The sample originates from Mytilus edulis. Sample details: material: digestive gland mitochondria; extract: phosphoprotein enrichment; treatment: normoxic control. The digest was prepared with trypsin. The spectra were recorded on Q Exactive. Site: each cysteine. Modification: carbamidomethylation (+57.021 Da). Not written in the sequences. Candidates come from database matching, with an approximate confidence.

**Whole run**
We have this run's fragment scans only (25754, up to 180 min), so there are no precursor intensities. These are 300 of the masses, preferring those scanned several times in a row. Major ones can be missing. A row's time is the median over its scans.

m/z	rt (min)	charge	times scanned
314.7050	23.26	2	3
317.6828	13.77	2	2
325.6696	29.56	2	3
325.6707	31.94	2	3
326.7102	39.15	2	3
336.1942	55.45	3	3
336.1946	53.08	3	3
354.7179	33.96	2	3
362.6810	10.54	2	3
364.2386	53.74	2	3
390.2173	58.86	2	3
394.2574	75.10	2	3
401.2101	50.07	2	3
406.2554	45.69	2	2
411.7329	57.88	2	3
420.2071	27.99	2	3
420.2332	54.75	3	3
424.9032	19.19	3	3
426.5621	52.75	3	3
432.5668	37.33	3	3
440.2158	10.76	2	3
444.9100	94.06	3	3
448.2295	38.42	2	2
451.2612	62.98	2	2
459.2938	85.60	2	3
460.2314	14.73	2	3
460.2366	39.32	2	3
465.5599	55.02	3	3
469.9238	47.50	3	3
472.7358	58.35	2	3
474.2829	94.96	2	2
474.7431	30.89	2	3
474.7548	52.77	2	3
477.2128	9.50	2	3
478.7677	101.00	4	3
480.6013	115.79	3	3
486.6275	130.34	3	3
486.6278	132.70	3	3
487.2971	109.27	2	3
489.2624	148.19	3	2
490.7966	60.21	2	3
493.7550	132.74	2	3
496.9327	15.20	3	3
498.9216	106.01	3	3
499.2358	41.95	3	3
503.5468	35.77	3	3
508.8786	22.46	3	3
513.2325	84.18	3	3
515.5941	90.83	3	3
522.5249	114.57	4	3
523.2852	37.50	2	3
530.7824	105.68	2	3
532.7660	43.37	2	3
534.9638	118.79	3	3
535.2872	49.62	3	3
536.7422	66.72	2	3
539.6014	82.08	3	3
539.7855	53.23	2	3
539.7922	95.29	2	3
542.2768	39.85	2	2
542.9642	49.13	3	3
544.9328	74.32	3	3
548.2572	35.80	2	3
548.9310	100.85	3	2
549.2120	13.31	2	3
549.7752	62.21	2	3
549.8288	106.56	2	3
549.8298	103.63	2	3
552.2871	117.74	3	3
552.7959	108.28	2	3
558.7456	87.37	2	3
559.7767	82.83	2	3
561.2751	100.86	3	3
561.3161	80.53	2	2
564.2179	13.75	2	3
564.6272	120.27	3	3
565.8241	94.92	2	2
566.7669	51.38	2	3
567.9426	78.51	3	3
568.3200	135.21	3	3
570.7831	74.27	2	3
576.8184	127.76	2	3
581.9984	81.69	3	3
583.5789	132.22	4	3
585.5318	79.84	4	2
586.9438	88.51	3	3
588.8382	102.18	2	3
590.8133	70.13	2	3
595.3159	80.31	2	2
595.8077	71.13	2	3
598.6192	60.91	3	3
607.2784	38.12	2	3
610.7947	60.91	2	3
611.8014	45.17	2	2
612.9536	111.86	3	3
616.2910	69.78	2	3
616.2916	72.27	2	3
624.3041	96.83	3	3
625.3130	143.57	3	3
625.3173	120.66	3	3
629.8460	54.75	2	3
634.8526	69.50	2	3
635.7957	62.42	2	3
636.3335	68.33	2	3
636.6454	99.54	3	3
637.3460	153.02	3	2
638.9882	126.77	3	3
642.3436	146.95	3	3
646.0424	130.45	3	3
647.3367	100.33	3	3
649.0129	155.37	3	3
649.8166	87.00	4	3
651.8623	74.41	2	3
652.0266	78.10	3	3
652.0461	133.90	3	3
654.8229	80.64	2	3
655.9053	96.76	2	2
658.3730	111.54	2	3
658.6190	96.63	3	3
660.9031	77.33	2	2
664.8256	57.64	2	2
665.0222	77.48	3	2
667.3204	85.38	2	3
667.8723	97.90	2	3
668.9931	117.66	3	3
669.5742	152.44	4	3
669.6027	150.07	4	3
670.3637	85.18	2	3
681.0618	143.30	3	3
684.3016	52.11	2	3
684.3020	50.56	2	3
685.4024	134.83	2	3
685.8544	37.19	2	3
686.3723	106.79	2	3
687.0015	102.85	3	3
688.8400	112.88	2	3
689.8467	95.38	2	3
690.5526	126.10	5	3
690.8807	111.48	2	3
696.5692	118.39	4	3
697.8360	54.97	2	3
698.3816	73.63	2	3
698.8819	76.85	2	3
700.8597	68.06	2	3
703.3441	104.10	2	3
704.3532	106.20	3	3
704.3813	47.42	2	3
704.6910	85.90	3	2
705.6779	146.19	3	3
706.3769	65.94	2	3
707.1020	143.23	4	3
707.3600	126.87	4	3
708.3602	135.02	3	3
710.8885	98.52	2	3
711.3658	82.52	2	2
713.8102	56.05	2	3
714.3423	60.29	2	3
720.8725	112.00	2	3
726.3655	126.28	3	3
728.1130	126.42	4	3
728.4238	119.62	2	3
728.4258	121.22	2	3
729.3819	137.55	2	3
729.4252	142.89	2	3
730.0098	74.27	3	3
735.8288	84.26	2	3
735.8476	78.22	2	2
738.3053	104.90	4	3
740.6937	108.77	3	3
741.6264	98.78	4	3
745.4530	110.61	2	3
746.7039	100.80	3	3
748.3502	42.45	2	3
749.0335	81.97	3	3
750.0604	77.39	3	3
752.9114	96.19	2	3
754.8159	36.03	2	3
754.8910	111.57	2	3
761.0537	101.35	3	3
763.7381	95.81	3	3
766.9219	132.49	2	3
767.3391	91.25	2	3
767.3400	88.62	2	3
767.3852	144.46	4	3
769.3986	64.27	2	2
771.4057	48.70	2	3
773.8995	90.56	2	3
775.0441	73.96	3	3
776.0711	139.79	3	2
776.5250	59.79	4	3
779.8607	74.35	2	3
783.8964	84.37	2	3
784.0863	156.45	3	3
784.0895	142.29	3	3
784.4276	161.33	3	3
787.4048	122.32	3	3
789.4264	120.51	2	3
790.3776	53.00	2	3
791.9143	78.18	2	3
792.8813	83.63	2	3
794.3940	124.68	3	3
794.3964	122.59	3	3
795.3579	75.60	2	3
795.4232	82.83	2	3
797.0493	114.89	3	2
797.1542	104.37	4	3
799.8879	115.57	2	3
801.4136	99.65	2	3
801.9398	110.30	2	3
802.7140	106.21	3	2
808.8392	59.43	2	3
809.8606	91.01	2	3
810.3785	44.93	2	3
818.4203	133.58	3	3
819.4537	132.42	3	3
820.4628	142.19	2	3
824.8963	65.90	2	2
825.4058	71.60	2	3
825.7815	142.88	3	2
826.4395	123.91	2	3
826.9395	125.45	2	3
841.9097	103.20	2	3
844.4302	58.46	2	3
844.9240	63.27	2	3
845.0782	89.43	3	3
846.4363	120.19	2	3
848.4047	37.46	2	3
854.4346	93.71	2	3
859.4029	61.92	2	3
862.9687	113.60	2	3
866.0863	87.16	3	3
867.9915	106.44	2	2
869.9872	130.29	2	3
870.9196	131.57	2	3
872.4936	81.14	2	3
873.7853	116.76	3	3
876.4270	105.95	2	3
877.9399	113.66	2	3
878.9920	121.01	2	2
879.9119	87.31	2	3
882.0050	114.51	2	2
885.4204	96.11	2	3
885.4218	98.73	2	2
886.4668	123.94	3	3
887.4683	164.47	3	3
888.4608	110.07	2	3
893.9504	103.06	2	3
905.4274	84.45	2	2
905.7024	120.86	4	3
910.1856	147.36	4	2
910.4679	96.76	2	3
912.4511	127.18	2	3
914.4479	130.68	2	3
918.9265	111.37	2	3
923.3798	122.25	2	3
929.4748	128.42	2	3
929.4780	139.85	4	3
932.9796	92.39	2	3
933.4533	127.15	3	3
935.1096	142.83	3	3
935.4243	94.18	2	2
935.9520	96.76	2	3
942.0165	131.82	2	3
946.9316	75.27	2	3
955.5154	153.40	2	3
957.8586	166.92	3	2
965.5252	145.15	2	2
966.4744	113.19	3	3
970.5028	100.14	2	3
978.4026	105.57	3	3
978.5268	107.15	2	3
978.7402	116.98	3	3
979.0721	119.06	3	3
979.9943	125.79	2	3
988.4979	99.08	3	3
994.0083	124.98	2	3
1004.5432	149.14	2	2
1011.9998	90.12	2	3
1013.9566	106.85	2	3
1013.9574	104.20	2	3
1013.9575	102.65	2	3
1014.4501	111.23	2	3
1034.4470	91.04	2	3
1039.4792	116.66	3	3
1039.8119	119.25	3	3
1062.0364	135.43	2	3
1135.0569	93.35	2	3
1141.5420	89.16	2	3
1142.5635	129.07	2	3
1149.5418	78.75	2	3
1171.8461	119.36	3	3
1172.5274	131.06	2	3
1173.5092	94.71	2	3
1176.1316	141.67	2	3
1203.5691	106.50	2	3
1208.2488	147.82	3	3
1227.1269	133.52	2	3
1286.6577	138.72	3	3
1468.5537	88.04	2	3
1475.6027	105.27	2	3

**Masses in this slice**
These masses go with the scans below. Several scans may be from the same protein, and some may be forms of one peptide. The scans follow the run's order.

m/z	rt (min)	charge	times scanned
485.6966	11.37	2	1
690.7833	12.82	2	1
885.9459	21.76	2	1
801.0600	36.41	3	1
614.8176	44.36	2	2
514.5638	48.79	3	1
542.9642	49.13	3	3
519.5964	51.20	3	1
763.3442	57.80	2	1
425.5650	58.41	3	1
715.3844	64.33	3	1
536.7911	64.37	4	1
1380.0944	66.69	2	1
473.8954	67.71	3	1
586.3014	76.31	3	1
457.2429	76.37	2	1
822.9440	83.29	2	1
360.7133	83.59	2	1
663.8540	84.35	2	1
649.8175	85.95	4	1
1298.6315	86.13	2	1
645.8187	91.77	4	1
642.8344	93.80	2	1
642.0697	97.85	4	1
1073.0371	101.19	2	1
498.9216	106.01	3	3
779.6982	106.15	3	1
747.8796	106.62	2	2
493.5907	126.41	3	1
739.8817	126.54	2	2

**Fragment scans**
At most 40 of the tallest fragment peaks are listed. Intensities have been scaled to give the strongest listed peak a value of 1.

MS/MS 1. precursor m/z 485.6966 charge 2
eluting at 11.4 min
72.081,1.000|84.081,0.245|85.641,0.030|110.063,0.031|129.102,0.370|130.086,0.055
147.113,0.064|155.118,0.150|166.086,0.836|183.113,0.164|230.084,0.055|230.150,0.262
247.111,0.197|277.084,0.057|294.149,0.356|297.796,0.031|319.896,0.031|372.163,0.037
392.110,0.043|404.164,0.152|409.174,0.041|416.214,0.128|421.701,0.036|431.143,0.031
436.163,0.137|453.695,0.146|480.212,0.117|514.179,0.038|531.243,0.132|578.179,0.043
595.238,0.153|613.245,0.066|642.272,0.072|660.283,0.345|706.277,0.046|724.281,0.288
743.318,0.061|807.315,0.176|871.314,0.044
Marked peaks: 147.113: y1+ +K, 294.149: y2+ +M(ox), 409.174: y3+ +D, 480.212: y4+ +A, 595.238: y5+ +D, 724.281: y6+ +E, 871.314: y7+ +M(ox), 436.163: y7++, 247.111: b2+ +VM(ox), 129.102: y1-H2O+, 130.086: y1-NH3+, 230.150: y2-CH4SO+, 416.214: y4-CH4SO+, 531.243: y5-CH4SO+, 660.283: y6-CH4SO+, 706.277: y6-H2O+, 807.315: y7-CH4SO+, 404.164: y7-CH4SO++, 183.113: b2-CH4SO+, 613.245: b6-CH4SO+, 453.695: precursor-CH4SO++, 392.110: M(ox)ED internal, 431.143: EDAD internal, 72.081: imm(V), 84.081: imm(K-NH3)
Suggested sequence: VM(ox)EDADM(ox)K
Confidence: 99%
Other candidates: none close
From: HSPA5 (MEDL_40066, A0A8S3T5E1)

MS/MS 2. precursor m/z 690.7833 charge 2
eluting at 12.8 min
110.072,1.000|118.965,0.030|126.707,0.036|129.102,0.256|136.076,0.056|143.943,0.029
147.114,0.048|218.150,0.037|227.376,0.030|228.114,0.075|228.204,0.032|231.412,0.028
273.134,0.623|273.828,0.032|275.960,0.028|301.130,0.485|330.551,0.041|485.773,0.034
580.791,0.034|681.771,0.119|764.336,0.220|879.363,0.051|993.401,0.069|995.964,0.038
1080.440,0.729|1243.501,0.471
Marked peaks: 764.336: y6+, 879.363: y7+ +D, 993.401: y8+ +N, 1080.440: y9+ +S, 1243.501: y10+ +Y, 301.130: b2+ +HY, 273.134: a2+, 110.072: imm(H), 136.076: imm(Y)
Suggested sequence: HYSNDNECVSR
Confidence: 99%
Other candidates: none close
From: Receptor protein-tyrosine kinase (MEDL_55070, A0A8S3UNZ7)

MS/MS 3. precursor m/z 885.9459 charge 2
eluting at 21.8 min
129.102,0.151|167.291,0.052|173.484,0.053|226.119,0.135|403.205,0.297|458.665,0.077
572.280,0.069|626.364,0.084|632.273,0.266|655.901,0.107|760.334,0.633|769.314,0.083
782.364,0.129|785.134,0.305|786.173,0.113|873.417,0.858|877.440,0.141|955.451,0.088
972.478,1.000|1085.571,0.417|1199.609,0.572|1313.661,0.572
Marked peaks: 403.205: y3+ +NNR, 632.273: y5+ +ND, 760.334: y6+ +Q, 873.417: y7+ +I, 972.478: y8+ +V, 1085.571: y9+ +I, 1199.609: y10+ +N, 1313.661: y11+ +N, 572.280: b6+, 955.451: y8-NH3+, 877.440: precursor-NH3++
Suggested sequence: GTGNKNNIVIQNDNNR
Confidence: 99%
Other candidates: none close
From: HSPA5 (MEDL_40066, A0A8S3T5E1)

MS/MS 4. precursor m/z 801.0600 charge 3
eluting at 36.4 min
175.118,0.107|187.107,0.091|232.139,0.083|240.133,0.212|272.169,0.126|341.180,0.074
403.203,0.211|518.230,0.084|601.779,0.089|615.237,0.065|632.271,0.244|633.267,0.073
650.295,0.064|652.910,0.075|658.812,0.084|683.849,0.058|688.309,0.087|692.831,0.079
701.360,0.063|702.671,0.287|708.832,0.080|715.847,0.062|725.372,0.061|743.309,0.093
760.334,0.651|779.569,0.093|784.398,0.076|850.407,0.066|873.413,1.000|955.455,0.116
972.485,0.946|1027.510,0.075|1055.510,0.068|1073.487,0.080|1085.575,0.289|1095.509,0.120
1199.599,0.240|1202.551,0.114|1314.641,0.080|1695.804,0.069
Against scan 3, this peptide measures about 630.28 Da heavier. Shared peaks include scan 3's y3+, y5+, y6+, y7+, y8+, y9+ and y10+. Moved by the same mass: that scan's b6+ to 1202.551 (b12+ here).
Marked peaks: 175.118: y1+ +R, 403.203: y3+ +NN, 518.230: y4+ +D, 632.271: y5+ +N, 760.334: y6+ +Q, 873.413: y7+ +I, 972.485: y8+ +V, 1085.575: y9+ +I, 1199.599: y10+ +N, 1314.641: y11+ +N(deam), 187.107: b2+ +VS, 1202.551: b12+, 601.779: b12++, 658.812: b13++ +N, 615.237: y5-NH3+, 743.309: y6-NH3+, 955.455: y8-NH3+, 240.133: b3-H2O+, 650.295: b13-NH3++
Suggested sequence: VSAEDKGTGNKN(deam)NIVIQNDNNR
Confidence: 80%
Other candidates: VSAEDKGTGN(deam)KNNIVIQNDNNR, 10%
The doubt is over which residue is modified.
From: HSPA5 (MEDL_40066, A0A8S3T5E1)

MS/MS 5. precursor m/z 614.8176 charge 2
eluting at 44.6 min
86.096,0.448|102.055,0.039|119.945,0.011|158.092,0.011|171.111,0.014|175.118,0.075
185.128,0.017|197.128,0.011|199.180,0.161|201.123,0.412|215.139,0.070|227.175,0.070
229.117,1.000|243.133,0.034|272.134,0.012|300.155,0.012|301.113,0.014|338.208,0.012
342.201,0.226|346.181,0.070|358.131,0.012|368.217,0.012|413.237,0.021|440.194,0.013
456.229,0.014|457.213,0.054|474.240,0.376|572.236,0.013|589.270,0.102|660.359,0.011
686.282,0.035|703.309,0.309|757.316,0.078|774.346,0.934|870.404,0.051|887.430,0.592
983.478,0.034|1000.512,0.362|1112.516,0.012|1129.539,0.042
Marked peaks: 175.118: y1+ +R, 346.181: y3+ +GN, 474.240: y4+ +Q, 589.270: y5+ +D, 703.309: y6+ +N, 774.346: y7+ +A, 887.430: y8+ +I, 1000.512: y9+ +I, 229.117: b2+ +VE, 342.201: b3+ +I, 158.092: y1-NH3+, 272.134: y2-NH3+, 456.229: y4-H2O+, 457.213: y4-NH3+, 572.236: y5-NH3+, 686.282: y6-NH3+, 757.316: y7-NH3+, 870.404: y8-NH3+, 983.478: y9-NH3+, 201.123: a2+, 185.128: IA internal, 199.180: II-CO internal, 215.139: EI-CO internal, 227.175: II internal, 243.133: EI internal, 301.113: AND internal, 86.096: imm(L/I), 102.055: imm(E)
Suggested sequence: VEIIANDQGNR
Confidence: 99%
Other candidates: none close
From: HSPA5 (MEDL_40066, A0A8S3T5E1)

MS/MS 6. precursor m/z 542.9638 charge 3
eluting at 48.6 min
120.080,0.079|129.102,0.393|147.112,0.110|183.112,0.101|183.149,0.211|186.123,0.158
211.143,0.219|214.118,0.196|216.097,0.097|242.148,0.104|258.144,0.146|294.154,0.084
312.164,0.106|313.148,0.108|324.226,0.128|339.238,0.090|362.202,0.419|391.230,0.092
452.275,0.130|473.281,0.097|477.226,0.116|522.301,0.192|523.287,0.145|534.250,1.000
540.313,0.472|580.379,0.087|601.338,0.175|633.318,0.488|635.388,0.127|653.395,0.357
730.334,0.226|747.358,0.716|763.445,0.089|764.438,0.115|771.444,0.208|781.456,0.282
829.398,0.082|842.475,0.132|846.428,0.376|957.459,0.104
Marked peaks: 147.112: y1+ +K, 362.202: y3+ +SQ, 477.226: y4+ +D, 534.250: y5+ +G, 633.318: y6+ +V, 747.358: y7+ +N, 846.428: y8+ +V, 214.118: b4++, 540.313: b5+ +I, 653.395: b6+ +I, 781.456: b7+ +Q, 391.230: b7++, 129.102: y1-H2O+, 258.144: y2-NH3+, 730.334: y7-NH3+, 829.398: y8-NH3+, 957.459: y9-NH3+, 312.164: b3-H2O+, 313.148: b3-NH3+, 522.301: b5-H2O+, 523.287: b5-NH3+, 635.388: b6-H2O+, 763.445: b7-H2O+, 183.149: PI-CO internal, 211.143: PI internal, 216.097: SQ internal, 242.148: IQ internal, 324.226: PII internal, 339.238: KPI internal
Suggested sequence: NSKPIIQVNVGDSQK
Confidence: 99%
Other candidates: none close
From: HSPA5 (MEDL_40066, A0A8S3T5E1)
Likely interfering peptide: ENAGLQNALR (2+, m/z 543.29): 473.281: y4+, 601.338: y5+, 771.444: y7+, 842.475: y8+

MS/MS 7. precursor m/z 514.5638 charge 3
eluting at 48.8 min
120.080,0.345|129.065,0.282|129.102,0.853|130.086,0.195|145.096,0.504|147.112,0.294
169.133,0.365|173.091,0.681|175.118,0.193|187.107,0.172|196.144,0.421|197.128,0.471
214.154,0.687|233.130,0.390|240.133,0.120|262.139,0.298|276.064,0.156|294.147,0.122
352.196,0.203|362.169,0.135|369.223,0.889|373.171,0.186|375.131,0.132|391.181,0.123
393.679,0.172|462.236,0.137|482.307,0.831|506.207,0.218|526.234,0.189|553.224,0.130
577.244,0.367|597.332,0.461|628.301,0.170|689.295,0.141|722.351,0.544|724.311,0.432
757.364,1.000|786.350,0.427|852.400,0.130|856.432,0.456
Marked peaks: 147.112: y1+ +K, 262.139: y2+ +D, 391.181: y3+ +E, 506.207: y4+ +D, 577.244: y5+ +A, 724.311: y6+ +F, 852.400: y7+ +K, 129.102: y1-H2O+, 130.086: y1-NH3+, 373.171: y3-H2O+, 197.128: b2-CH4SO+, 233.130: a2+, 462.236: KFAD internal, 120.080: imm(F)
Suggested sequence: M(ox)INDAEKFADEDK
Confidence: 99%
Other candidates: none close
From: HSPA5 (MEDL_40066, A0A8S3T5E1)
Likely interfering peptide: TAVCDIPPR (2+, m/z 514.76): 173.091: b2+, 175.118: y1+, 369.223: y3+, 482.307: y4+, 597.332: y5+, 757.364: y6+, 856.432: y7+

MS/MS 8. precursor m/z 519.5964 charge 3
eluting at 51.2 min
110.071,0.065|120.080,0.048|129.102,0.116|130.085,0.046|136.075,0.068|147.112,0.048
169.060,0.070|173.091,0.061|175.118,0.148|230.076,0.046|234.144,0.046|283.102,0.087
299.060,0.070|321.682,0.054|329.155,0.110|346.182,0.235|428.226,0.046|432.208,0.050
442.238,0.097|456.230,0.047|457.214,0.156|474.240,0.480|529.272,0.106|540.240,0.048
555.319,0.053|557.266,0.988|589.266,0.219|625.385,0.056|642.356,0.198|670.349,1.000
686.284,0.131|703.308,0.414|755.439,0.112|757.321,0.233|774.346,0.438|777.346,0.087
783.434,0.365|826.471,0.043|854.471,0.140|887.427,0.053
Relative to scan 5, the neutral mass is about 328.15 Da heavier. Shared peaks include that scan's y1+, y3+, y4+, y5+, y6+, y7+ and y8+. Shifted by that mass: scan 5's b2+ to 557.266 (b5+ here), b3+ to 670.349 (b6+ here).
Marked peaks: 175.118: y1+ +R, 346.182: y3+ +GN, 474.240: y4+ +Q, 589.266: y5+ +D, 703.308: y6+ +N, 774.346: y7+ +A, 887.427: y8+ +I, 329.155: b3+ +N(deam)GR, 428.226: b4+ +V, 557.266: b5+ +E, 670.349: b6+ +I, 783.434: b7+ +I, 854.471: b8+ +A, 456.230: y4-H2O+, 457.214: y4-NH3+, 686.284: y6-NH3+, 757.321: y7-NH3+, 540.240: b5-NH3+, 529.272: a5+, 642.356: a6+, 755.439: a7+, 826.471: a8+, 230.076: ND internal, 442.238: GRVE internal
Suggested sequence: N(deam)GRVEIIANDQGNR
Confidence: 90%
Other candidates: none close
From: HSPA5 (MEDL_40066, A0A8S3T5E1)

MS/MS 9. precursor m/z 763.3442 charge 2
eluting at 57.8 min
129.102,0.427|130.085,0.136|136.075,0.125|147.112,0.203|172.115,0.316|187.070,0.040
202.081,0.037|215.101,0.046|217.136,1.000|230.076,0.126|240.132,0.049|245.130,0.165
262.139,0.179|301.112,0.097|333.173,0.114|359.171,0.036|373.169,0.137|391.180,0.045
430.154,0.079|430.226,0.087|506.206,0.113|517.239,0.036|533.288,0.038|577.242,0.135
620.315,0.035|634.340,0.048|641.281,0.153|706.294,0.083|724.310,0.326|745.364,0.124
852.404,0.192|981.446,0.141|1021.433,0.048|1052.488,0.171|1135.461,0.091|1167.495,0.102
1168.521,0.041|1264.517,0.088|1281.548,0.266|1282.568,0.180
Against scan 7, the neutral mass is about 16.00 Da lighter. Shared peaks include that scan's y1+, y2+, y3+, y4+, y5+, y6+ and y7+.
Marked peaks: 147.112: y1+ +K, 262.139: y2+ +D, 391.180: y3+ +E, 506.206: y4+ +D, 577.242: y5+ +A, 724.310: y6+ +F, 852.404: y7+ +K, 981.446: y8+ +E, 1052.488: y9+ +A, 1167.495: y10+ +D, 1281.548: y11+ +N, 641.281: y11++, 245.130: b2+ +MI, 359.171: b3+ +N, 129.102: y1-H2O+, 130.085: y1-NH3+, 373.169: y3-H2O+, 706.294: y6-H2O+, 1264.517: y11-NH3+, 217.136: a2+, 187.070: DA internal, 202.081: ND-CO internal, 230.076: ND internal, 301.112: NDA internal, 430.154: NDAE internal
Suggested sequence: MINDAEKFADEDK
Confidence: 99%
Other candidates: none close
From: HSPA5 (MEDL_40066, A0A8S3T5E1)

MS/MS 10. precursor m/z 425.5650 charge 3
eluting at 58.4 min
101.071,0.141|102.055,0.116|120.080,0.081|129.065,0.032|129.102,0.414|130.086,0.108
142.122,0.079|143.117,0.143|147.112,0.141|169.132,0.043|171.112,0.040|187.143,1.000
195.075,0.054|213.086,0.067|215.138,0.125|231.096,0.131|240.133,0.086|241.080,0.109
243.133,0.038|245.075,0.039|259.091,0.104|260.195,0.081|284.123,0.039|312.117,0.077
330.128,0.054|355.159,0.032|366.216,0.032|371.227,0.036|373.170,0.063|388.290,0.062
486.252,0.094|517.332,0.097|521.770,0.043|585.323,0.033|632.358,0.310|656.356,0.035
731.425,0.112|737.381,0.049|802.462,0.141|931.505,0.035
Marked peaks: 147.112: y1+ +K, 260.195: y2+ +I, 388.290: y3+ +K, 517.332: y4+ +E, 632.358: y5+ +D, 731.425: y6+ +V, 366.216: y6++, 802.462: y7+ +A, 931.505: y8+ +E, 215.138: b2+ +TI, 129.102: y1-H2O+, 130.086: y1-NH3+, 521.770: y9-H2O++, 187.143: a2+, 143.117: AV-CO internal, 171.112: AV internal, 231.096: EE-CO internal, 241.080: EE-H2O internal, 243.133: IE internal, 245.075: DE internal, 259.091: EE internal, 312.117: EEA-H2O internal, 330.128: EEA internal, 355.159: DEK-H2O internal, 371.227: EKI internal, 373.170: DEK internal, 486.252: DEKI internal, 102.055: imm(E)
Suggested sequence: TIEEAVDEKIK
Confidence: 99%
Other candidates: none close
From: HSPA5 (MEDL_40066, A0A8S3T5E1)

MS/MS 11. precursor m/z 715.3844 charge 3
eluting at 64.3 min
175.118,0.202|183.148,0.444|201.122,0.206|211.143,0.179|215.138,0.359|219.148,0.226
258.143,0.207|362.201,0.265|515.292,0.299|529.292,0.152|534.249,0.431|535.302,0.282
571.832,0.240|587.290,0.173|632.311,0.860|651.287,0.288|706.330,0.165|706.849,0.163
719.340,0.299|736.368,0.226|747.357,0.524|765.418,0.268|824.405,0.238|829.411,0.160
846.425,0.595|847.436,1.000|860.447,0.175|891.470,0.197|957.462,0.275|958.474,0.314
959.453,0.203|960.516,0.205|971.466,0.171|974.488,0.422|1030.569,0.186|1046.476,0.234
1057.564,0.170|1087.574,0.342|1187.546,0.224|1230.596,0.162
Against scan 6, the neutral mass is about 517.26 Da heavier. Recurring here: scan 6's y3+, y5+, y7+ and y8+. Moved by the same mass: that scan's b5+ to 1057.564 (b9+ here).
Marked peaks: 362.201: y3+ +SQK, 534.249: y5+ +GD, 747.357: y7+ +NV, 846.425: y8+ +V, 974.488: y9+ +Q, 1087.574: y10+ +I, 632.311: b5+, 719.340: b6+ +S, 847.436: b7+ +K, 1057.564: b9+ +PI, 529.292: b9++, 258.143: y2-NH3+, 957.462: y9-NH3+, 219.148: a2+, 183.148: PI-CO internal, 211.143: PI internal
Suggested sequence: VFNRN(deam)SKPIIQVNVGDSQK
Confidence: 80%
Other candidates: VFN(deam)RNSKPIIQVNVGDSQK, 15%
The doubt is over which residue is modified.
From: HSPA5 (MEDL_40066, A0A8S3T5E1)

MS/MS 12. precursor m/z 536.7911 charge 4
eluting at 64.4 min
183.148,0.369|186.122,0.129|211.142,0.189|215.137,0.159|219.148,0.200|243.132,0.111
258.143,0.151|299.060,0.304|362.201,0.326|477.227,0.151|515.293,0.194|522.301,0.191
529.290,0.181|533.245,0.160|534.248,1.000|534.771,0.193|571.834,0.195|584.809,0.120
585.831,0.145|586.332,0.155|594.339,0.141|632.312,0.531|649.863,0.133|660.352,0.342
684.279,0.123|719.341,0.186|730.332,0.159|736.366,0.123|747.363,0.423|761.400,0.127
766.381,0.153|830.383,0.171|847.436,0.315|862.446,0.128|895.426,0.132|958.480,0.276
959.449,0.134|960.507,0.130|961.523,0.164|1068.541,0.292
Compared with scan 6, this peptide measures about 517.27 Da heavier. Recurring here: that scan's y3+, y4+, y5+ and y7+. Shifted by that mass, divided by the ion's charge: that scan's b7++ to 649.863 (b11++ here).
Marked peaks: 362.201: y3+ +SQK, 477.227: y4+ +D, 534.248: y5+ +G, 747.363: y7+ +NV, 632.312: b5+, 719.341: b6+ +S, 847.436: b7+ +K, 529.290: b9++ +PI, 585.831: b10++ +I, 649.863: b11++ +Q, 258.143: y2-NH3+, 730.332: y7-NH3+, 219.148: a2+, 183.148: PI-CO internal, 211.142: PI internal, 533.245: FNRN(deam) internal, 586.332: b10++ isotope
Suggested sequence: VFNRN(deam)SKPIIQVNVGDSQK
Confidence: 70%
Other candidates: VFN(deam)RNSKPIIQVNVGDSQK, 25%
The doubt is over which residue is modified.
From: HSPA5 (MEDL_40066, A0A8S3T5E1)

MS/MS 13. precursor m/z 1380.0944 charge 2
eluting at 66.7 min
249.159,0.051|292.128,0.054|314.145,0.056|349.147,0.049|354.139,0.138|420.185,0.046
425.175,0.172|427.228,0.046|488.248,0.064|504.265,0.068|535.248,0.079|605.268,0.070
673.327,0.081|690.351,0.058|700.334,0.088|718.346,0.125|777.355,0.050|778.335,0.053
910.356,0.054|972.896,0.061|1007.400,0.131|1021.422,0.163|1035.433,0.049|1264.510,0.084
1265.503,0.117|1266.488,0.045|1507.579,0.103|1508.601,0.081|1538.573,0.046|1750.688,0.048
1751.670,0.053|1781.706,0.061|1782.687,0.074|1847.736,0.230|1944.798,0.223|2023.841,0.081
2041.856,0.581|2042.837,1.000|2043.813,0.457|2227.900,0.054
Marked peaks: 504.265: y4+, 777.355: y7+ +GSE, 1035.433: y9+ +EE, 1264.510: y12+ +GGD, 1507.579: y15+ +GGE, 1750.688: y18+ +GGE, 1847.736: y19+ +P, 1944.798: y20+ +P, 972.896: y20++, 2041.856: y21+ +P, 1021.422: y21++, 718.346: b8+, 2023.841: y21-H2O+, 700.334: b8-H2O+, 249.159: a2+, 690.351: a8+, 314.145: QGAG internal, 349.147: YQG internal, 420.185: YQGA internal, 535.248: PPPGGE internal, 1265.503: y12+ isotope
Suggested sequence: IYQGAGGAPPPGGEGGEGGDEEGSEKDEL
Confidence: 90%
Other candidates: none close
From: HSPA5 (MEDL_40066, A0A8S3T5E1)

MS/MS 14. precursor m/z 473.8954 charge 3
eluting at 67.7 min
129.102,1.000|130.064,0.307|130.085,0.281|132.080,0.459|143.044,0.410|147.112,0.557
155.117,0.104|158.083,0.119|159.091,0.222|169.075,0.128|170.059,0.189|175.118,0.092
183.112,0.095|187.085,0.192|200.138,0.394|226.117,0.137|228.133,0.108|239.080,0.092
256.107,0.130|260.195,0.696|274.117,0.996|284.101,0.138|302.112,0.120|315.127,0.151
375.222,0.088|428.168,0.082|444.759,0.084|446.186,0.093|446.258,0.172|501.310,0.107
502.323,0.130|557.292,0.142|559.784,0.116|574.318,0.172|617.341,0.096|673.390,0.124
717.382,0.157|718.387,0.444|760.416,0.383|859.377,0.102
Marked peaks: 147.112: y1+ +K, 260.195: y2+ +I, 375.222: y3+ +D, 446.258: y4+ +A, 574.318: y5+ +Q, 673.390: y6+ +V, 760.416: y7+ +S, 444.759: y8++ +K, 559.784: y10++ +DD, 302.112: b2+ +DW, 129.102: y1-H2O+, 130.085: y1-NH3+, 557.292: y5-NH3+, 284.101: b2-H2O+, 274.117: a2+, 200.138: VQ-CO internal, 228.133: VQ internal, 315.127: QAD internal, 446.186: DDKS internal, 159.091: imm(W)
Suggested sequence: DWDDKSVQADIK
Confidence: 99%
Other candidates: none close
From: HSPA5 (MEDL_40066, A0A8S3T5E1)

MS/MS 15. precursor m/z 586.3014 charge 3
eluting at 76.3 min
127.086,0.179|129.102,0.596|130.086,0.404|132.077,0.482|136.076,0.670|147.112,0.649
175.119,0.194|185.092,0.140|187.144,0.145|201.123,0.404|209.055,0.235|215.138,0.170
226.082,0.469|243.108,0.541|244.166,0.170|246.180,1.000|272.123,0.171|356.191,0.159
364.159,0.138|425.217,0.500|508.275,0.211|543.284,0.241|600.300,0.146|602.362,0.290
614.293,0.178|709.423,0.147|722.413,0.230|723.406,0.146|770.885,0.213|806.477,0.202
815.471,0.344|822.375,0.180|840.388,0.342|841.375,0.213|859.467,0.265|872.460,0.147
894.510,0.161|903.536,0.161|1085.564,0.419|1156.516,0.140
Marked peaks: 147.112: y1+ +K, 246.180: y2+ +V, 508.275: y4+ +FD, 722.413: y6+ +TI, 859.467: y7+ +H, 1085.564: y9+ +PE, 543.284: y9++, 600.300: y10++ +N, 243.108: b2+ +NQ, 356.191: b3+ +L, 129.102: y1-H2O+, 130.086: y1-NH3+, 226.082: b2-NH3+, 187.144: LT-CO internal, 215.138: LT internal, 364.159: PEH internal
Suggested sequence: NQLTTNPEHTIFDVK
Confidence: 99%
Other candidates: none close
From: a variant or close relative of HSPA5 (MEDL_40066, A0A8S3T5E1)

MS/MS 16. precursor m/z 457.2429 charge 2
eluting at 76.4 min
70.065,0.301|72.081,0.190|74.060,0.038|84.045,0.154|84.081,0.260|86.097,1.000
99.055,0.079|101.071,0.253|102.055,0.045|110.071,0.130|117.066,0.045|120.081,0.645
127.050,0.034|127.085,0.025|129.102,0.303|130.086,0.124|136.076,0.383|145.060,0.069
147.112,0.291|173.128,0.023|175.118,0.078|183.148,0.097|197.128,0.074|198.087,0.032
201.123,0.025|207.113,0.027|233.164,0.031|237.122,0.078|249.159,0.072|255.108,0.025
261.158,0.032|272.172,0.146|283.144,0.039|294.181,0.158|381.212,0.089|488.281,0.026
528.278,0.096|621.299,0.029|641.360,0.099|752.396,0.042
Marked peaks: 147.112: y1+ +K, 294.181: y2+ +F, 381.212: y3+ +S, 528.278: y4+ +F, 641.360: y5+ +L, 145.060: b2+ +GS, 129.102: y1-H2O+, 130.086: y1-NH3+, 752.396: y6-NH3+, 127.050: b2-H2O+, 255.108: b3-H2O+, 117.066: a2+, 233.164: LF-CO internal, 261.158: LF internal, 84.045: imm(Q-NH3), 84.081: imm(K-NH3), 86.097: imm(L/I), 101.071: imm(Q), 120.081: imm(F)
Suggested sequence: GSQLFSFK
Confidence: 98%
Other candidates: none close
From: Receptor protein-tyrosine kinase (MEDL_55070, A0A8S3UNZ7)

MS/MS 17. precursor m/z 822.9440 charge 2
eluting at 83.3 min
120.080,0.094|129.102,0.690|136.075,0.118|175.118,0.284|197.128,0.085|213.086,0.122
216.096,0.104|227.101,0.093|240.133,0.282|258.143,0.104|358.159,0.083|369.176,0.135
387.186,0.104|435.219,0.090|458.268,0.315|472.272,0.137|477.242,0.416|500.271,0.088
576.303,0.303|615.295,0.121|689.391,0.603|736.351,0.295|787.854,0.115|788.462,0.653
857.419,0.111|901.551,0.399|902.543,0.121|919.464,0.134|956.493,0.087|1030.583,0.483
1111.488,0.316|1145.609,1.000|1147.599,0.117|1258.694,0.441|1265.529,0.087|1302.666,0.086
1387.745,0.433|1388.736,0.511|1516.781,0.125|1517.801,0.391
Marked peaks: 175.118: y1+ +R, 477.242: y5+, 576.303: y6+ +V, 689.391: y7+ +L, 788.462: y8+ +V, 901.551: y9+ +I, 1030.583: y10+ +E, 1145.609: y11+ +D, 1258.694: y12+ +I, 1387.745: y13+ +E, 1516.781: y14+ +E, 258.143: b2+ +KE, 387.186: b3+ +E, 500.271: b4+ +I, 615.295: b5+ +D, 857.419: b7+ +EI, 956.493: b8+ +V, 240.133: b2-H2O+, 369.176: b3-H2O+, 472.272: a4+, 358.159: EID internal
Suggested sequence: KEEIDEIVLVGGSTR
Confidence: 99%
Other candidates: none close
From: HSPA5 (MEDL_40066, A0A8S3T5E1)

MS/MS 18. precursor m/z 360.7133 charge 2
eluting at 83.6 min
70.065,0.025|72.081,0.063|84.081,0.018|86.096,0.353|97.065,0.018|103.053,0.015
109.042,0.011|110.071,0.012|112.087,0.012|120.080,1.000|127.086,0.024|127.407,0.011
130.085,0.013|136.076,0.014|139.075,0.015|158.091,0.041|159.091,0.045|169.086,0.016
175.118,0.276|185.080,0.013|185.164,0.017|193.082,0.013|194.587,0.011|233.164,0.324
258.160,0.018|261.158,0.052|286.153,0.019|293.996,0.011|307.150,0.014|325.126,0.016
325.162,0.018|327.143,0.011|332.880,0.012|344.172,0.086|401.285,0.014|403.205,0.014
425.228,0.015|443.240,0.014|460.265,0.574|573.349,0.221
Marked peaks: none
Suggested sequence: unassigned

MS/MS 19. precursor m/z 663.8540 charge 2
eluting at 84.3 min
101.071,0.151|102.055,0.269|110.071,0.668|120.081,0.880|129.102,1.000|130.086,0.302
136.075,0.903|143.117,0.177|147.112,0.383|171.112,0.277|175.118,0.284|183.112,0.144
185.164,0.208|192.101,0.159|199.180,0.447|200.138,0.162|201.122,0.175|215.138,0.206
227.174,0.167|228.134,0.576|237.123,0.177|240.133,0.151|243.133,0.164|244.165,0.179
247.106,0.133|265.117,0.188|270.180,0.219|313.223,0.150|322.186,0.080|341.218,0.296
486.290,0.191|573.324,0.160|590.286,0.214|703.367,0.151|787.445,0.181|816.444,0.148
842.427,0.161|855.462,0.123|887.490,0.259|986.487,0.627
Marked peaks: 147.112: y1+ +K, 842.427: y8+, 986.487: y10+ +GS, 228.134: b3+ +GGI, 341.218: b4+ +I, 129.102: y1-H2O+, 130.086: y1-NH3+, 200.138: a3+, 313.223: a4+, 120.081: imm(F), 136.075: imm(Y)
Suggested sequence: GGIIGSGAFGTVYK
Confidence: 90%
Other candidates: none close
From: Receptor protein-tyrosine kinase (MEDL_55070, A0A8S3UNZ7)

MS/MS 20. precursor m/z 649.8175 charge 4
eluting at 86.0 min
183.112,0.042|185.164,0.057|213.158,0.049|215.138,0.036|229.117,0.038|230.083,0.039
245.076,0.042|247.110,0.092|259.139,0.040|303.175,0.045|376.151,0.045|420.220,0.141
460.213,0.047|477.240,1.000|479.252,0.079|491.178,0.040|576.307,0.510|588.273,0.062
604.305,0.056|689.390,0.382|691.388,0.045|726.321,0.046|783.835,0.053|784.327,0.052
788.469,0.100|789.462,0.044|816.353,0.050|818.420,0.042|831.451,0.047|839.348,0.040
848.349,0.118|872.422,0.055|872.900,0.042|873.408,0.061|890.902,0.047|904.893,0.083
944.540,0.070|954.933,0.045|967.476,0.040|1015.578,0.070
Compared with scan 17, the neutral mass is about 951.37 Da heavier. Recurring here: scan 17's y5+, y6+, y7+ and y8+.
Marked peaks: 420.220: y4+, 477.240: y5+ +G, 576.307: y6+ +V, 689.390: y7+ +L, 788.469: y8+ +V, 247.110: b2+ +VM(ox), 376.151: b3+ +E, 491.178: b4+ +D, 726.321: b12++, 783.835: b13++ +D, 848.349: b14++ +E, 904.893: b15++ +I, 259.139: y2-NH3+, 460.213: y5-NH3+, 183.112: b2-CH4SO+, 839.348: b14-H2O++, 185.164: IV-CO internal, 213.158: IV internal, 229.117: ID internal, 245.076: ED internal
Suggested sequence: VM(ox)EDADM(ox)KKEEIDEIVLVGGSTR
Confidence: 99%
Other candidates: none close
From: HSPA5 (MEDL_40066, A0A8S3T5E1)

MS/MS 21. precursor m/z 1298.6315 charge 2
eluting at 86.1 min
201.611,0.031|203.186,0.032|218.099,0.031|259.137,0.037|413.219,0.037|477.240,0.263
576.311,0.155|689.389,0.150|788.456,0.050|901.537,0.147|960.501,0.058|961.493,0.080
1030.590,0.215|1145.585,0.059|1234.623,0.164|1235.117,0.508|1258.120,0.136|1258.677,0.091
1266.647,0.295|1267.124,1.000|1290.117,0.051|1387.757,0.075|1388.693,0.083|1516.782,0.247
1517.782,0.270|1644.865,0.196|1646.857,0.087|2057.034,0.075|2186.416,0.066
Same neutral mass as scan 20, in a different charge state and at about the same time. Recurring here: that scan's y5+, y6+, y7+ and y8+.
Marked peaks: 477.240: y5+, 576.311: y6+ +V, 689.389: y7+ +L, 788.456: y8+ +V, 901.537: y9+ +I, 1030.590: y10+ +E, 1145.585: y11+ +D, 1258.677: y12+ +I, 1387.757: y13+ +E, 1516.782: y14+ +E, 1644.865: y15+ +K, 960.501: y17++ +M(ox)K, 259.137: y2-NH3+, 1290.117: precursor-NH3++, 1517.782: y14+ isotope
Suggested sequence: VM(ox)EDADM(ox)KKEEIDEIVLVGGSTR
Confidence: 99%
Other candidates: none close
From: HSPA5 (MEDL_40066, A0A8S3T5E1)

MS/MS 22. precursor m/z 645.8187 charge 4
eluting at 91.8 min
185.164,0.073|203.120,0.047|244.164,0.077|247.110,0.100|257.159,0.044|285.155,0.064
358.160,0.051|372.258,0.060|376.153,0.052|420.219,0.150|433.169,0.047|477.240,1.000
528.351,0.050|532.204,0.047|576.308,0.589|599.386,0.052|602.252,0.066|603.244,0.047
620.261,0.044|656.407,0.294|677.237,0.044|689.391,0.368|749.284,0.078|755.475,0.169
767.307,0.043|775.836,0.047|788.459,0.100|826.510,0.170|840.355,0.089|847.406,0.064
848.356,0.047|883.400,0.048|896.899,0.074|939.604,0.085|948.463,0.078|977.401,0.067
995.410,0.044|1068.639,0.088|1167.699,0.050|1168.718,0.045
Compared with scan 20, this peptide measures about 16.00 Da lighter. Shared peaks include scan 20's b2+, b3+, y4+, y5+, y6+, y7+ and y8+. Shifted by that mass, divided by the ion's charge: scan 20's b13++ to 775.836, b14++ to 840.355, b15++ to 896.899.
Marked peaks: 420.219: y4+, 477.240: y5+ +G, 576.308: y6+ +V, 689.391: y7+ +L, 788.459: y8+ +V, 247.110: b2+ +VM(ox), 376.153: b3+ +E, 677.237: b6+ +DAD, 775.836: b13++, 840.355: b14++ +E, 896.899: b15++ +I, 358.160: EID internal
Suggested sequence: VM(ox)EDADMKKEEIDEIVLVGGSTR
Confidence: 90%
Other candidates: none close
From: HSPA5 (MEDL_40066, A0A8S3T5E1)

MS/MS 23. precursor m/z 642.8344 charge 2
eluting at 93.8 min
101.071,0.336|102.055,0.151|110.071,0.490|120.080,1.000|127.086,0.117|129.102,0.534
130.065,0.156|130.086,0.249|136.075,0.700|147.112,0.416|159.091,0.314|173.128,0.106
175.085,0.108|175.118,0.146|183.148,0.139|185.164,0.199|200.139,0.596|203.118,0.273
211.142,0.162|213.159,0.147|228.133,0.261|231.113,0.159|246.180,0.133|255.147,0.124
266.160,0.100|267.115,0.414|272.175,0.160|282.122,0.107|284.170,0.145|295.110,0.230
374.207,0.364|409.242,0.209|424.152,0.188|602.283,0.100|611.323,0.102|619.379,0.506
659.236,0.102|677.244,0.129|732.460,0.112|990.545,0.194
Marked peaks: 147.112: y1+ +K, 246.180: y2+ +V, 409.242: y3+ +Y, 619.379: y5+ +PI, 732.460: y6+ +I, 990.545: y8+ +EE, 295.110: b2+ +M(ox)F, 424.152: b3+ +E, 129.102: y1-H2O+, 130.086: y1-NH3+, 231.113: b2-CH4SO+, 602.283: b5-CH4SO+, 267.115: a2+, 183.148: IP-CO internal, 211.142: IP internal, 374.207: PIY internal, 102.055: imm(E), 120.080: imm(F), 136.075: imm(Y)
Suggested sequence: M(ox)FEEIPIYVK
Confidence: 99%
Other candidates: none close
From: Eukaryotic translation initiation factor 3 subunit H (MEDL_46888, A0A8S3TZM4)

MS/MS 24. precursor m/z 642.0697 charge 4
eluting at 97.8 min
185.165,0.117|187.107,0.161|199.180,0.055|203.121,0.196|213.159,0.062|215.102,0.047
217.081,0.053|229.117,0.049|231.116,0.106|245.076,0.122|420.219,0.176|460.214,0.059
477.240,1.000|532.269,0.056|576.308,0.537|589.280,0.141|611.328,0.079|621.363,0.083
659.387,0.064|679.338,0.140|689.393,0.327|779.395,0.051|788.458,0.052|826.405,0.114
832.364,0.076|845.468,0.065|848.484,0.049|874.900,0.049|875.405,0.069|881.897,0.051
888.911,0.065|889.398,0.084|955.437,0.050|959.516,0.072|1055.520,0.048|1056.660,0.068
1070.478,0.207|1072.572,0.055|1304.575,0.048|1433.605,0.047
Marked peaks: 420.219: y4+, 477.240: y5+ +G, 576.308: y6+ +V, 689.393: y7+ +L, 788.458: y8+ +V, 231.116: b2+ +VM, 832.364: b14++, 888.911: b15++ +I, 460.214: y5-NH3+, 203.121: a2+, 185.165: IV-CO internal, 213.159: IV internal, 217.081: ED-CO internal, 229.117: ID internal, 245.076: ED internal
Suggested sequence: VMEDADMKKEEIDEIVLVGGSTR selected as M+1
Confidence: 90%
Other candidates: none close
From: HSPA5 (MEDL_40066, A0A8S3T5E1)

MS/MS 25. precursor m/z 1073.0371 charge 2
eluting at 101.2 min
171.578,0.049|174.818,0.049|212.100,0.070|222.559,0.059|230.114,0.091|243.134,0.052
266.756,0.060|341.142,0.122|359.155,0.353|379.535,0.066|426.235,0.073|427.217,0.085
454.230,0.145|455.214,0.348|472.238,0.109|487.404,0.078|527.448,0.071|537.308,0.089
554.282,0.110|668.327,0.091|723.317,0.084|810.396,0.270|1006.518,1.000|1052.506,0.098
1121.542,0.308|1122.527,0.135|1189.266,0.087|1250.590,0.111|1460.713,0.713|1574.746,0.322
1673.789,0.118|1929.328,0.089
Marked peaks: 537.308: y4+, 810.396: y7+ +TGD, 1006.518: y9+ +PV, 1121.542: y10+ +D, 1250.590: y11+ +E, 1460.713: y13+ +PL, 1574.746: y14+ +N, 230.114: b2+ +QT, 359.155: b3+ +E, 472.238: b4+ +I, 212.100: b2-H2O+, 341.142: b3-H2O+, 454.230: b4-H2O+, 455.214: b4-NH3+, 554.282: b5-NH3+, 668.327: b6-NH3+, 1122.527: b10-NH3+, 243.134: EI internal
Suggested sequence: QTEIVNPLEDPVTGDQVYK
Confidence: 99%
Other candidates: none close
From: V-type proton ATPase subunit a (MEDL_23326, A0A8S3RQW7)

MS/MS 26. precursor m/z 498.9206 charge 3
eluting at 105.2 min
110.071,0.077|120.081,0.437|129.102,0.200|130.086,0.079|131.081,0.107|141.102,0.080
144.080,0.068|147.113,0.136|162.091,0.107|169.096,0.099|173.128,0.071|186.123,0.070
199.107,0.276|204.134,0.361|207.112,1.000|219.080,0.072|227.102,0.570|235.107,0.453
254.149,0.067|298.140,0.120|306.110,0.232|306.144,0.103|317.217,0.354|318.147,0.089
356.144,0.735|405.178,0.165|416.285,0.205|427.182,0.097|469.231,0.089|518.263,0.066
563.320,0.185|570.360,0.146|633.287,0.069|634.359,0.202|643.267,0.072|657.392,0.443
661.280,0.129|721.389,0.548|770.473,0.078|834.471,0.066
Marked peaks: 147.113: y1+ +K, 204.134: y2+ +G, 317.217: y3+ +L, 416.285: y4+ +V, 563.320: y5+ +M(ox), 634.359: y6+ +A, 721.389: y7+ +S, 834.471: y8+ +I, 235.107: b2+ +SF, 306.144: b3+ +A, 661.280: b6+ +PEE, 129.102: y1-H2O+, 130.086: y1-NH3+, 186.123: y2-H2O+, 570.360: y6-CH4SO+, 657.392: y7-CH4SO+, 770.473: y8-CH4SO+, 643.267: b6-H2O+, 207.112: a2+, 633.287: a6+, 141.102: AP-CO internal, 169.096: AP internal, 199.107: PE-CO internal, 219.080: AM(ox) internal, 227.102: PE internal, 298.140: APE internal, 306.110: SAM(ox) internal, 318.147: AM(ox)V internal, 356.144: PEE internal, 405.178: SAM(ox)V internal, 427.182: APEE internal, 469.231: PEEI internal, 120.081: imm(F)
Suggested sequence: SFAPEEISAM(ox)VLGK
Confidence: 99%
Other candidates: none close
From: HSPA5 (MEDL_40066, A0A8S3T5E1)

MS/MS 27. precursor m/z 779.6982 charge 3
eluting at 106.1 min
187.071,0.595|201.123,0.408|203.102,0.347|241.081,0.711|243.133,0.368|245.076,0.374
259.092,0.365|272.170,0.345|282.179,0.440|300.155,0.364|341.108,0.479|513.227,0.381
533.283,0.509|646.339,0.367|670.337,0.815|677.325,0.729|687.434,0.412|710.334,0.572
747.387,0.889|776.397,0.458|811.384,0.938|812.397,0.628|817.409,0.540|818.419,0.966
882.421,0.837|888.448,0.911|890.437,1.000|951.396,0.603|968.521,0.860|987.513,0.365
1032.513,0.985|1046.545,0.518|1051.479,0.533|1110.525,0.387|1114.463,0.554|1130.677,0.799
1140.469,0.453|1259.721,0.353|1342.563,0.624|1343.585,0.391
Marked peaks: 710.334: y6+, 811.384: y7+ +T, 882.421: y8+ +A, 1110.525: y10+ +DL, 888.448: y15++, 203.102: b2+ +TT, 951.396: b8+, 1114.463: b9+ +Y, 1342.563: b11+ +LD, 646.339: y6-CH4SO+, 747.387: y7-CH4SO+, 818.419: y8-CH4SO+, 300.155: DLA internal
Suggested sequence: TTDEDKFNYLDLATSSM(ox)LEK
Confidence: 90%
Other candidates: none close
From: Eukaryotic translation initiation factor 3 subunit H (MEDL_46888, A0A8S3TZM4)

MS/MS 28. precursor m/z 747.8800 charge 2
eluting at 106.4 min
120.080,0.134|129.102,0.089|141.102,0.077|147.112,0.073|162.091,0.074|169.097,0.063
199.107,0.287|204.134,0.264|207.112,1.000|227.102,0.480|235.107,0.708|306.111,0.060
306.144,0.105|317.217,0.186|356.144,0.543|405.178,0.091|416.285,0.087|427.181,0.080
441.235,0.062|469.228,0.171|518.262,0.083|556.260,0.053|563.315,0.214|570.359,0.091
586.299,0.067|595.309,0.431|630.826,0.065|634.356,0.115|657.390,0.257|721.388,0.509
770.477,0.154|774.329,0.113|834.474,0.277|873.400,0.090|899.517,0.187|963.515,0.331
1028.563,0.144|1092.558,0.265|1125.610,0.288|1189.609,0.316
Same neutral mass as scan 26, at another charge. Recurring here: that scan's y1+, y2+, y3+, y4+, y5+, y6+, y7+ and y8+.
Marked peaks: 147.112: y1+ +K, 204.134: y2+ +G, 317.217: y3+ +L, 416.285: y4+ +V, 563.315: y5+ +M(ox), 634.356: y6+ +A, 721.388: y7+ +S, 834.474: y8+ +I, 963.515: y9+ +E, 1092.558: y10+ +E, 1189.609: y11+ +P, 595.309: y11++, 630.826: y12++ +A, 235.107: b2+ +SF, 306.144: b3+ +A, 129.102: y1-H2O+, 570.359: y6-CH4SO+, 657.390: y7-CH4SO+, 770.477: y8-CH4SO+, 899.517: y9-CH4SO+, 1028.563: y10-CH4SO+, 1125.610: y11-CH4SO+, 586.299: y11-H2O++, 207.112: a2+, 141.102: AP-CO internal, 169.097: AP internal, 199.107: PE-CO internal, 227.102: PE internal, 306.111: SAM(ox) internal, 356.144: PEE internal, 405.178: SAM(ox)V internal, 427.181: APEE internal, 469.228: PEEI internal, 556.260: PEEIS internal, 120.080: imm(F)
Suggested sequence: SFAPEEISAM(ox)VLGK
Confidence: 99%
Other candidates: none close
From: HSPA5 (MEDL_40066, A0A8S3T5E1)

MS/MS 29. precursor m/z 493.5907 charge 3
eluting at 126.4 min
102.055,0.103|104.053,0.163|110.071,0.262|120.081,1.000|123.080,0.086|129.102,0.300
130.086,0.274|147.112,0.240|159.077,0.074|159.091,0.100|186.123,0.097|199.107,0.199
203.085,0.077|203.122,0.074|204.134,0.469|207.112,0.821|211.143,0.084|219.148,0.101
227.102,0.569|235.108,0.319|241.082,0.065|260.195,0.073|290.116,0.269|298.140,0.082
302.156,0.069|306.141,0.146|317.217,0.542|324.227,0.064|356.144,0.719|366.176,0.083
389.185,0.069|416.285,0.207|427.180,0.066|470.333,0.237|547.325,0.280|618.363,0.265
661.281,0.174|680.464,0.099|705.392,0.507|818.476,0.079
Against scan 26, the neutral mass is about 15.99 Da lighter. Shared peaks include scan 26's b2+, b3+, b6+, y1+, y2+, y3+ and y4+. Moved by the same mass: scan 26's y5+ to 547.325, y6+ to 618.363, y7+ to 705.392, y8+ to 818.476.
Marked peaks: 147.112: y1+ +K, 204.134: y2+ +G, 317.217: y3+ +L, 416.285: y4+ +V, 547.325: y5+ +M, 618.363: y6+ +A, 705.392: y7+ +S, 818.476: y8+ +I, 235.108: b2+ +SF, 306.141: b3+ +A, 661.281: b6+ +PEE, 129.102: y1-H2O+, 130.086: y1-NH3+, 186.123: y2-H2O+, 207.112: a2+, 159.077: SA internal, 199.107: PE-CO internal, 203.085: AM internal, 227.102: PE internal, 290.116: SAM internal, 298.140: APE internal, 356.144: PEE internal, 389.185: SAMV internal, 427.180: APEE internal, 102.055: imm(E), 104.053: imm(M), 120.081: imm(F)
Suggested sequence: SFAPEEISAMVLGK
Confidence: 99%
Other candidates: none close
From: HSPA5 (MEDL_40066, A0A8S3T5E1)

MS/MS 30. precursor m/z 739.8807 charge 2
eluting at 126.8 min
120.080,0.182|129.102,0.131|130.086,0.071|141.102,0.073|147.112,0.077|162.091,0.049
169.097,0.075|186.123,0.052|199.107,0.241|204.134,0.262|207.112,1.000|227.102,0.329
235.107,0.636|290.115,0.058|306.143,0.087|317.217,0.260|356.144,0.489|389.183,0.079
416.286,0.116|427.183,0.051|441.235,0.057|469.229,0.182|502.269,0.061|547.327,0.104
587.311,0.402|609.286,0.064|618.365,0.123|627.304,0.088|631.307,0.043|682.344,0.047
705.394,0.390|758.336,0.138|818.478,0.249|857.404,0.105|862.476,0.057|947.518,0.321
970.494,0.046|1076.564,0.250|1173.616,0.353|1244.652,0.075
The same neutral mass as scan 29, in a different charge state and at about the same time. Shared peaks include scan 29's y1+, y2+, y3+, y4+, y5+, y6+, y7+ and y8+.
Marked peaks: 147.112: y1+ +K, 204.134: y2+ +G, 317.217: y3+ +L, 416.286: y4+ +V, 547.327: y5+ +M, 618.365: y6+ +A, 705.394: y7+ +S, 818.478: y8+ +I, 947.518: y9+ +E, 1076.564: y10+ +E, 1173.616: y11+ +P, 587.311: y11++, 1244.652: y12+ +A, 235.107: b2+ +SF, 306.143: b3+ +A, 129.102: y1-H2O+, 130.086: y1-NH3+, 186.123: y2-H2O+, 207.112: a2+, 141.102: AP-CO internal, 169.097: AP internal, 199.107: PE-CO internal, 227.102: PE internal, 290.115: SAM internal, 356.144: PEE internal, 389.183: SAMV internal, 427.183: APEE internal, 469.229: PEEI internal, 120.080: imm(F)
Suggested sequence: SFAPEEISAMVLGK
Confidence: 99%
Other candidates: none close
From: HSPA5 (MEDL_40066, A0A8S3T5E1)

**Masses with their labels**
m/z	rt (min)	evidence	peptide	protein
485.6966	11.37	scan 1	VM(ox)EDADM(ox)K	HSPA5 (A0A8S3T5E1)
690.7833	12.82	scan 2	HYSNDNECVSR	Receptor protein-tyrosine kinase (A0A8S3UNZ7)
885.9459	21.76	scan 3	GTGNKNNIVIQNDNNR	HSPA5 (A0A8S3T5E1)
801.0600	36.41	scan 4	VSAEDKGTGNKN(deam)NIVIQNDNNR (site uncertain)	HSPA5 (A0A8S3T5E1)
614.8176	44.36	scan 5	VEIIANDQGNR	HSPA5 (A0A8S3T5E1)
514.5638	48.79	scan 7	M(ox)INDAEKFADEDK	HSPA5 (A0A8S3T5E1)
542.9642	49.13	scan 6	NSKPIIQVNVGDSQK	HSPA5 (A0A8S3T5E1)
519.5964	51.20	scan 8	N(deam)GRVEIIANDQGNR	HSPA5 (A0A8S3T5E1)
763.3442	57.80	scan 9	MINDAEKFADEDK	HSPA5 (A0A8S3T5E1)
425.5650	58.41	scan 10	TIEEAVDEKIK	HSPA5 (A0A8S3T5E1)
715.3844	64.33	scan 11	VFNRN(deam)SKPIIQVNVGDSQK (site uncertain)	HSPA5 (A0A8S3T5E1)
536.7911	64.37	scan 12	VFNRN(deam)SKPIIQVNVGDSQK (site uncertain)	HSPA5 (A0A8S3T5E1)
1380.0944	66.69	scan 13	IYQGAGGAPPPGGEGGEGGDEEGSEKDEL	HSPA5 (A0A8S3T5E1)
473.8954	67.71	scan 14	DWDDKSVQADIK	HSPA5 (A0A8S3T5E1)
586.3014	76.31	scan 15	NQLTTNPEHTIFDVK	a variant or close relative of HSPA5 (A0A8S3T5E1)
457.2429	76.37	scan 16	GSQLFSFK	Receptor protein-tyrosine kinase (A0A8S3UNZ7)
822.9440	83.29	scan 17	KEEIDEIVLVGGSTR	HSPA5 (A0A8S3T5E1)
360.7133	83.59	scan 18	unassigned	-
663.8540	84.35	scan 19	GGIIGSGAFGTVYK	Receptor protein-tyrosine kinase (A0A8S3UNZ7)
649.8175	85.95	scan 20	VM(ox)EDADM(ox)KKEEIDEIVLVGGSTR	HSPA5 (A0A8S3T5E1)
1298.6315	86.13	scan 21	VM(ox)EDADM(ox)KKEEIDEIVLVGGSTR	HSPA5 (A0A8S3T5E1)
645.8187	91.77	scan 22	VM(ox)EDADMKKEEIDEIVLVGGSTR	HSPA5 (A0A8S3T5E1)
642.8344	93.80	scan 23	M(ox)FEEIPIYVK	Eukaryotic translation initiation factor 3 subunit H (A0A8S3TZM4)
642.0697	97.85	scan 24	VMEDADMKKEEIDEIVLVGGSTR selected as M+1	HSPA5 (A0A8S3T5E1)
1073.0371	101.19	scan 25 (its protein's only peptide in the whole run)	QTEIVNPLEDPVTGDQVYK	V-type proton ATPase subunit a (A0A8S3RQW7) (rests on one peptide)
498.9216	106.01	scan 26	SFAPEEISAM(ox)VLGK	HSPA5 (A0A8S3T5E1)
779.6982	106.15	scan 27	TTDEDKFNYLDLATSSM(ox)LEK	Eukaryotic translation initiation factor 3 subunit H (A0A8S3TZM4)
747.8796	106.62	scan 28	SFAPEEISAM(ox)VLGK	HSPA5 (A0A8S3T5E1)
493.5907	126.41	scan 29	SFAPEEISAMVLGK	HSPA5 (A0A8S3T5E1)
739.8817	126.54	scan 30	SFAPEEISAMVLGK	HSPA5 (A0A8S3T5E1)

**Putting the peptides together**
- Scans 1, 3, 4, 5, 6, 7, 8, 9, 10, 11, 12, 13, 14, 15, 17, 20, 21, 22, 24, 26, 28, 29 and 30: 15 peptides of HSPA5 (MEDL_40066, A0A8S3T5E1) or of its close relatives.
- Scans 2, 16 and 19: 3 peptides of Receptor protein-tyrosine kinase (MEDL_55070, A0A8S3UNZ7). These scans cover residues 101-108, 212-222 and 845-858 of its 1405 residues.
- Scans 23 and 27: 2 peptides of Eukaryotic translation initiation factor 3 subunit H (MEDL_46888, A0A8S3TZM4). These scans cover residues 172-181 and 197-216 of its 329 residues.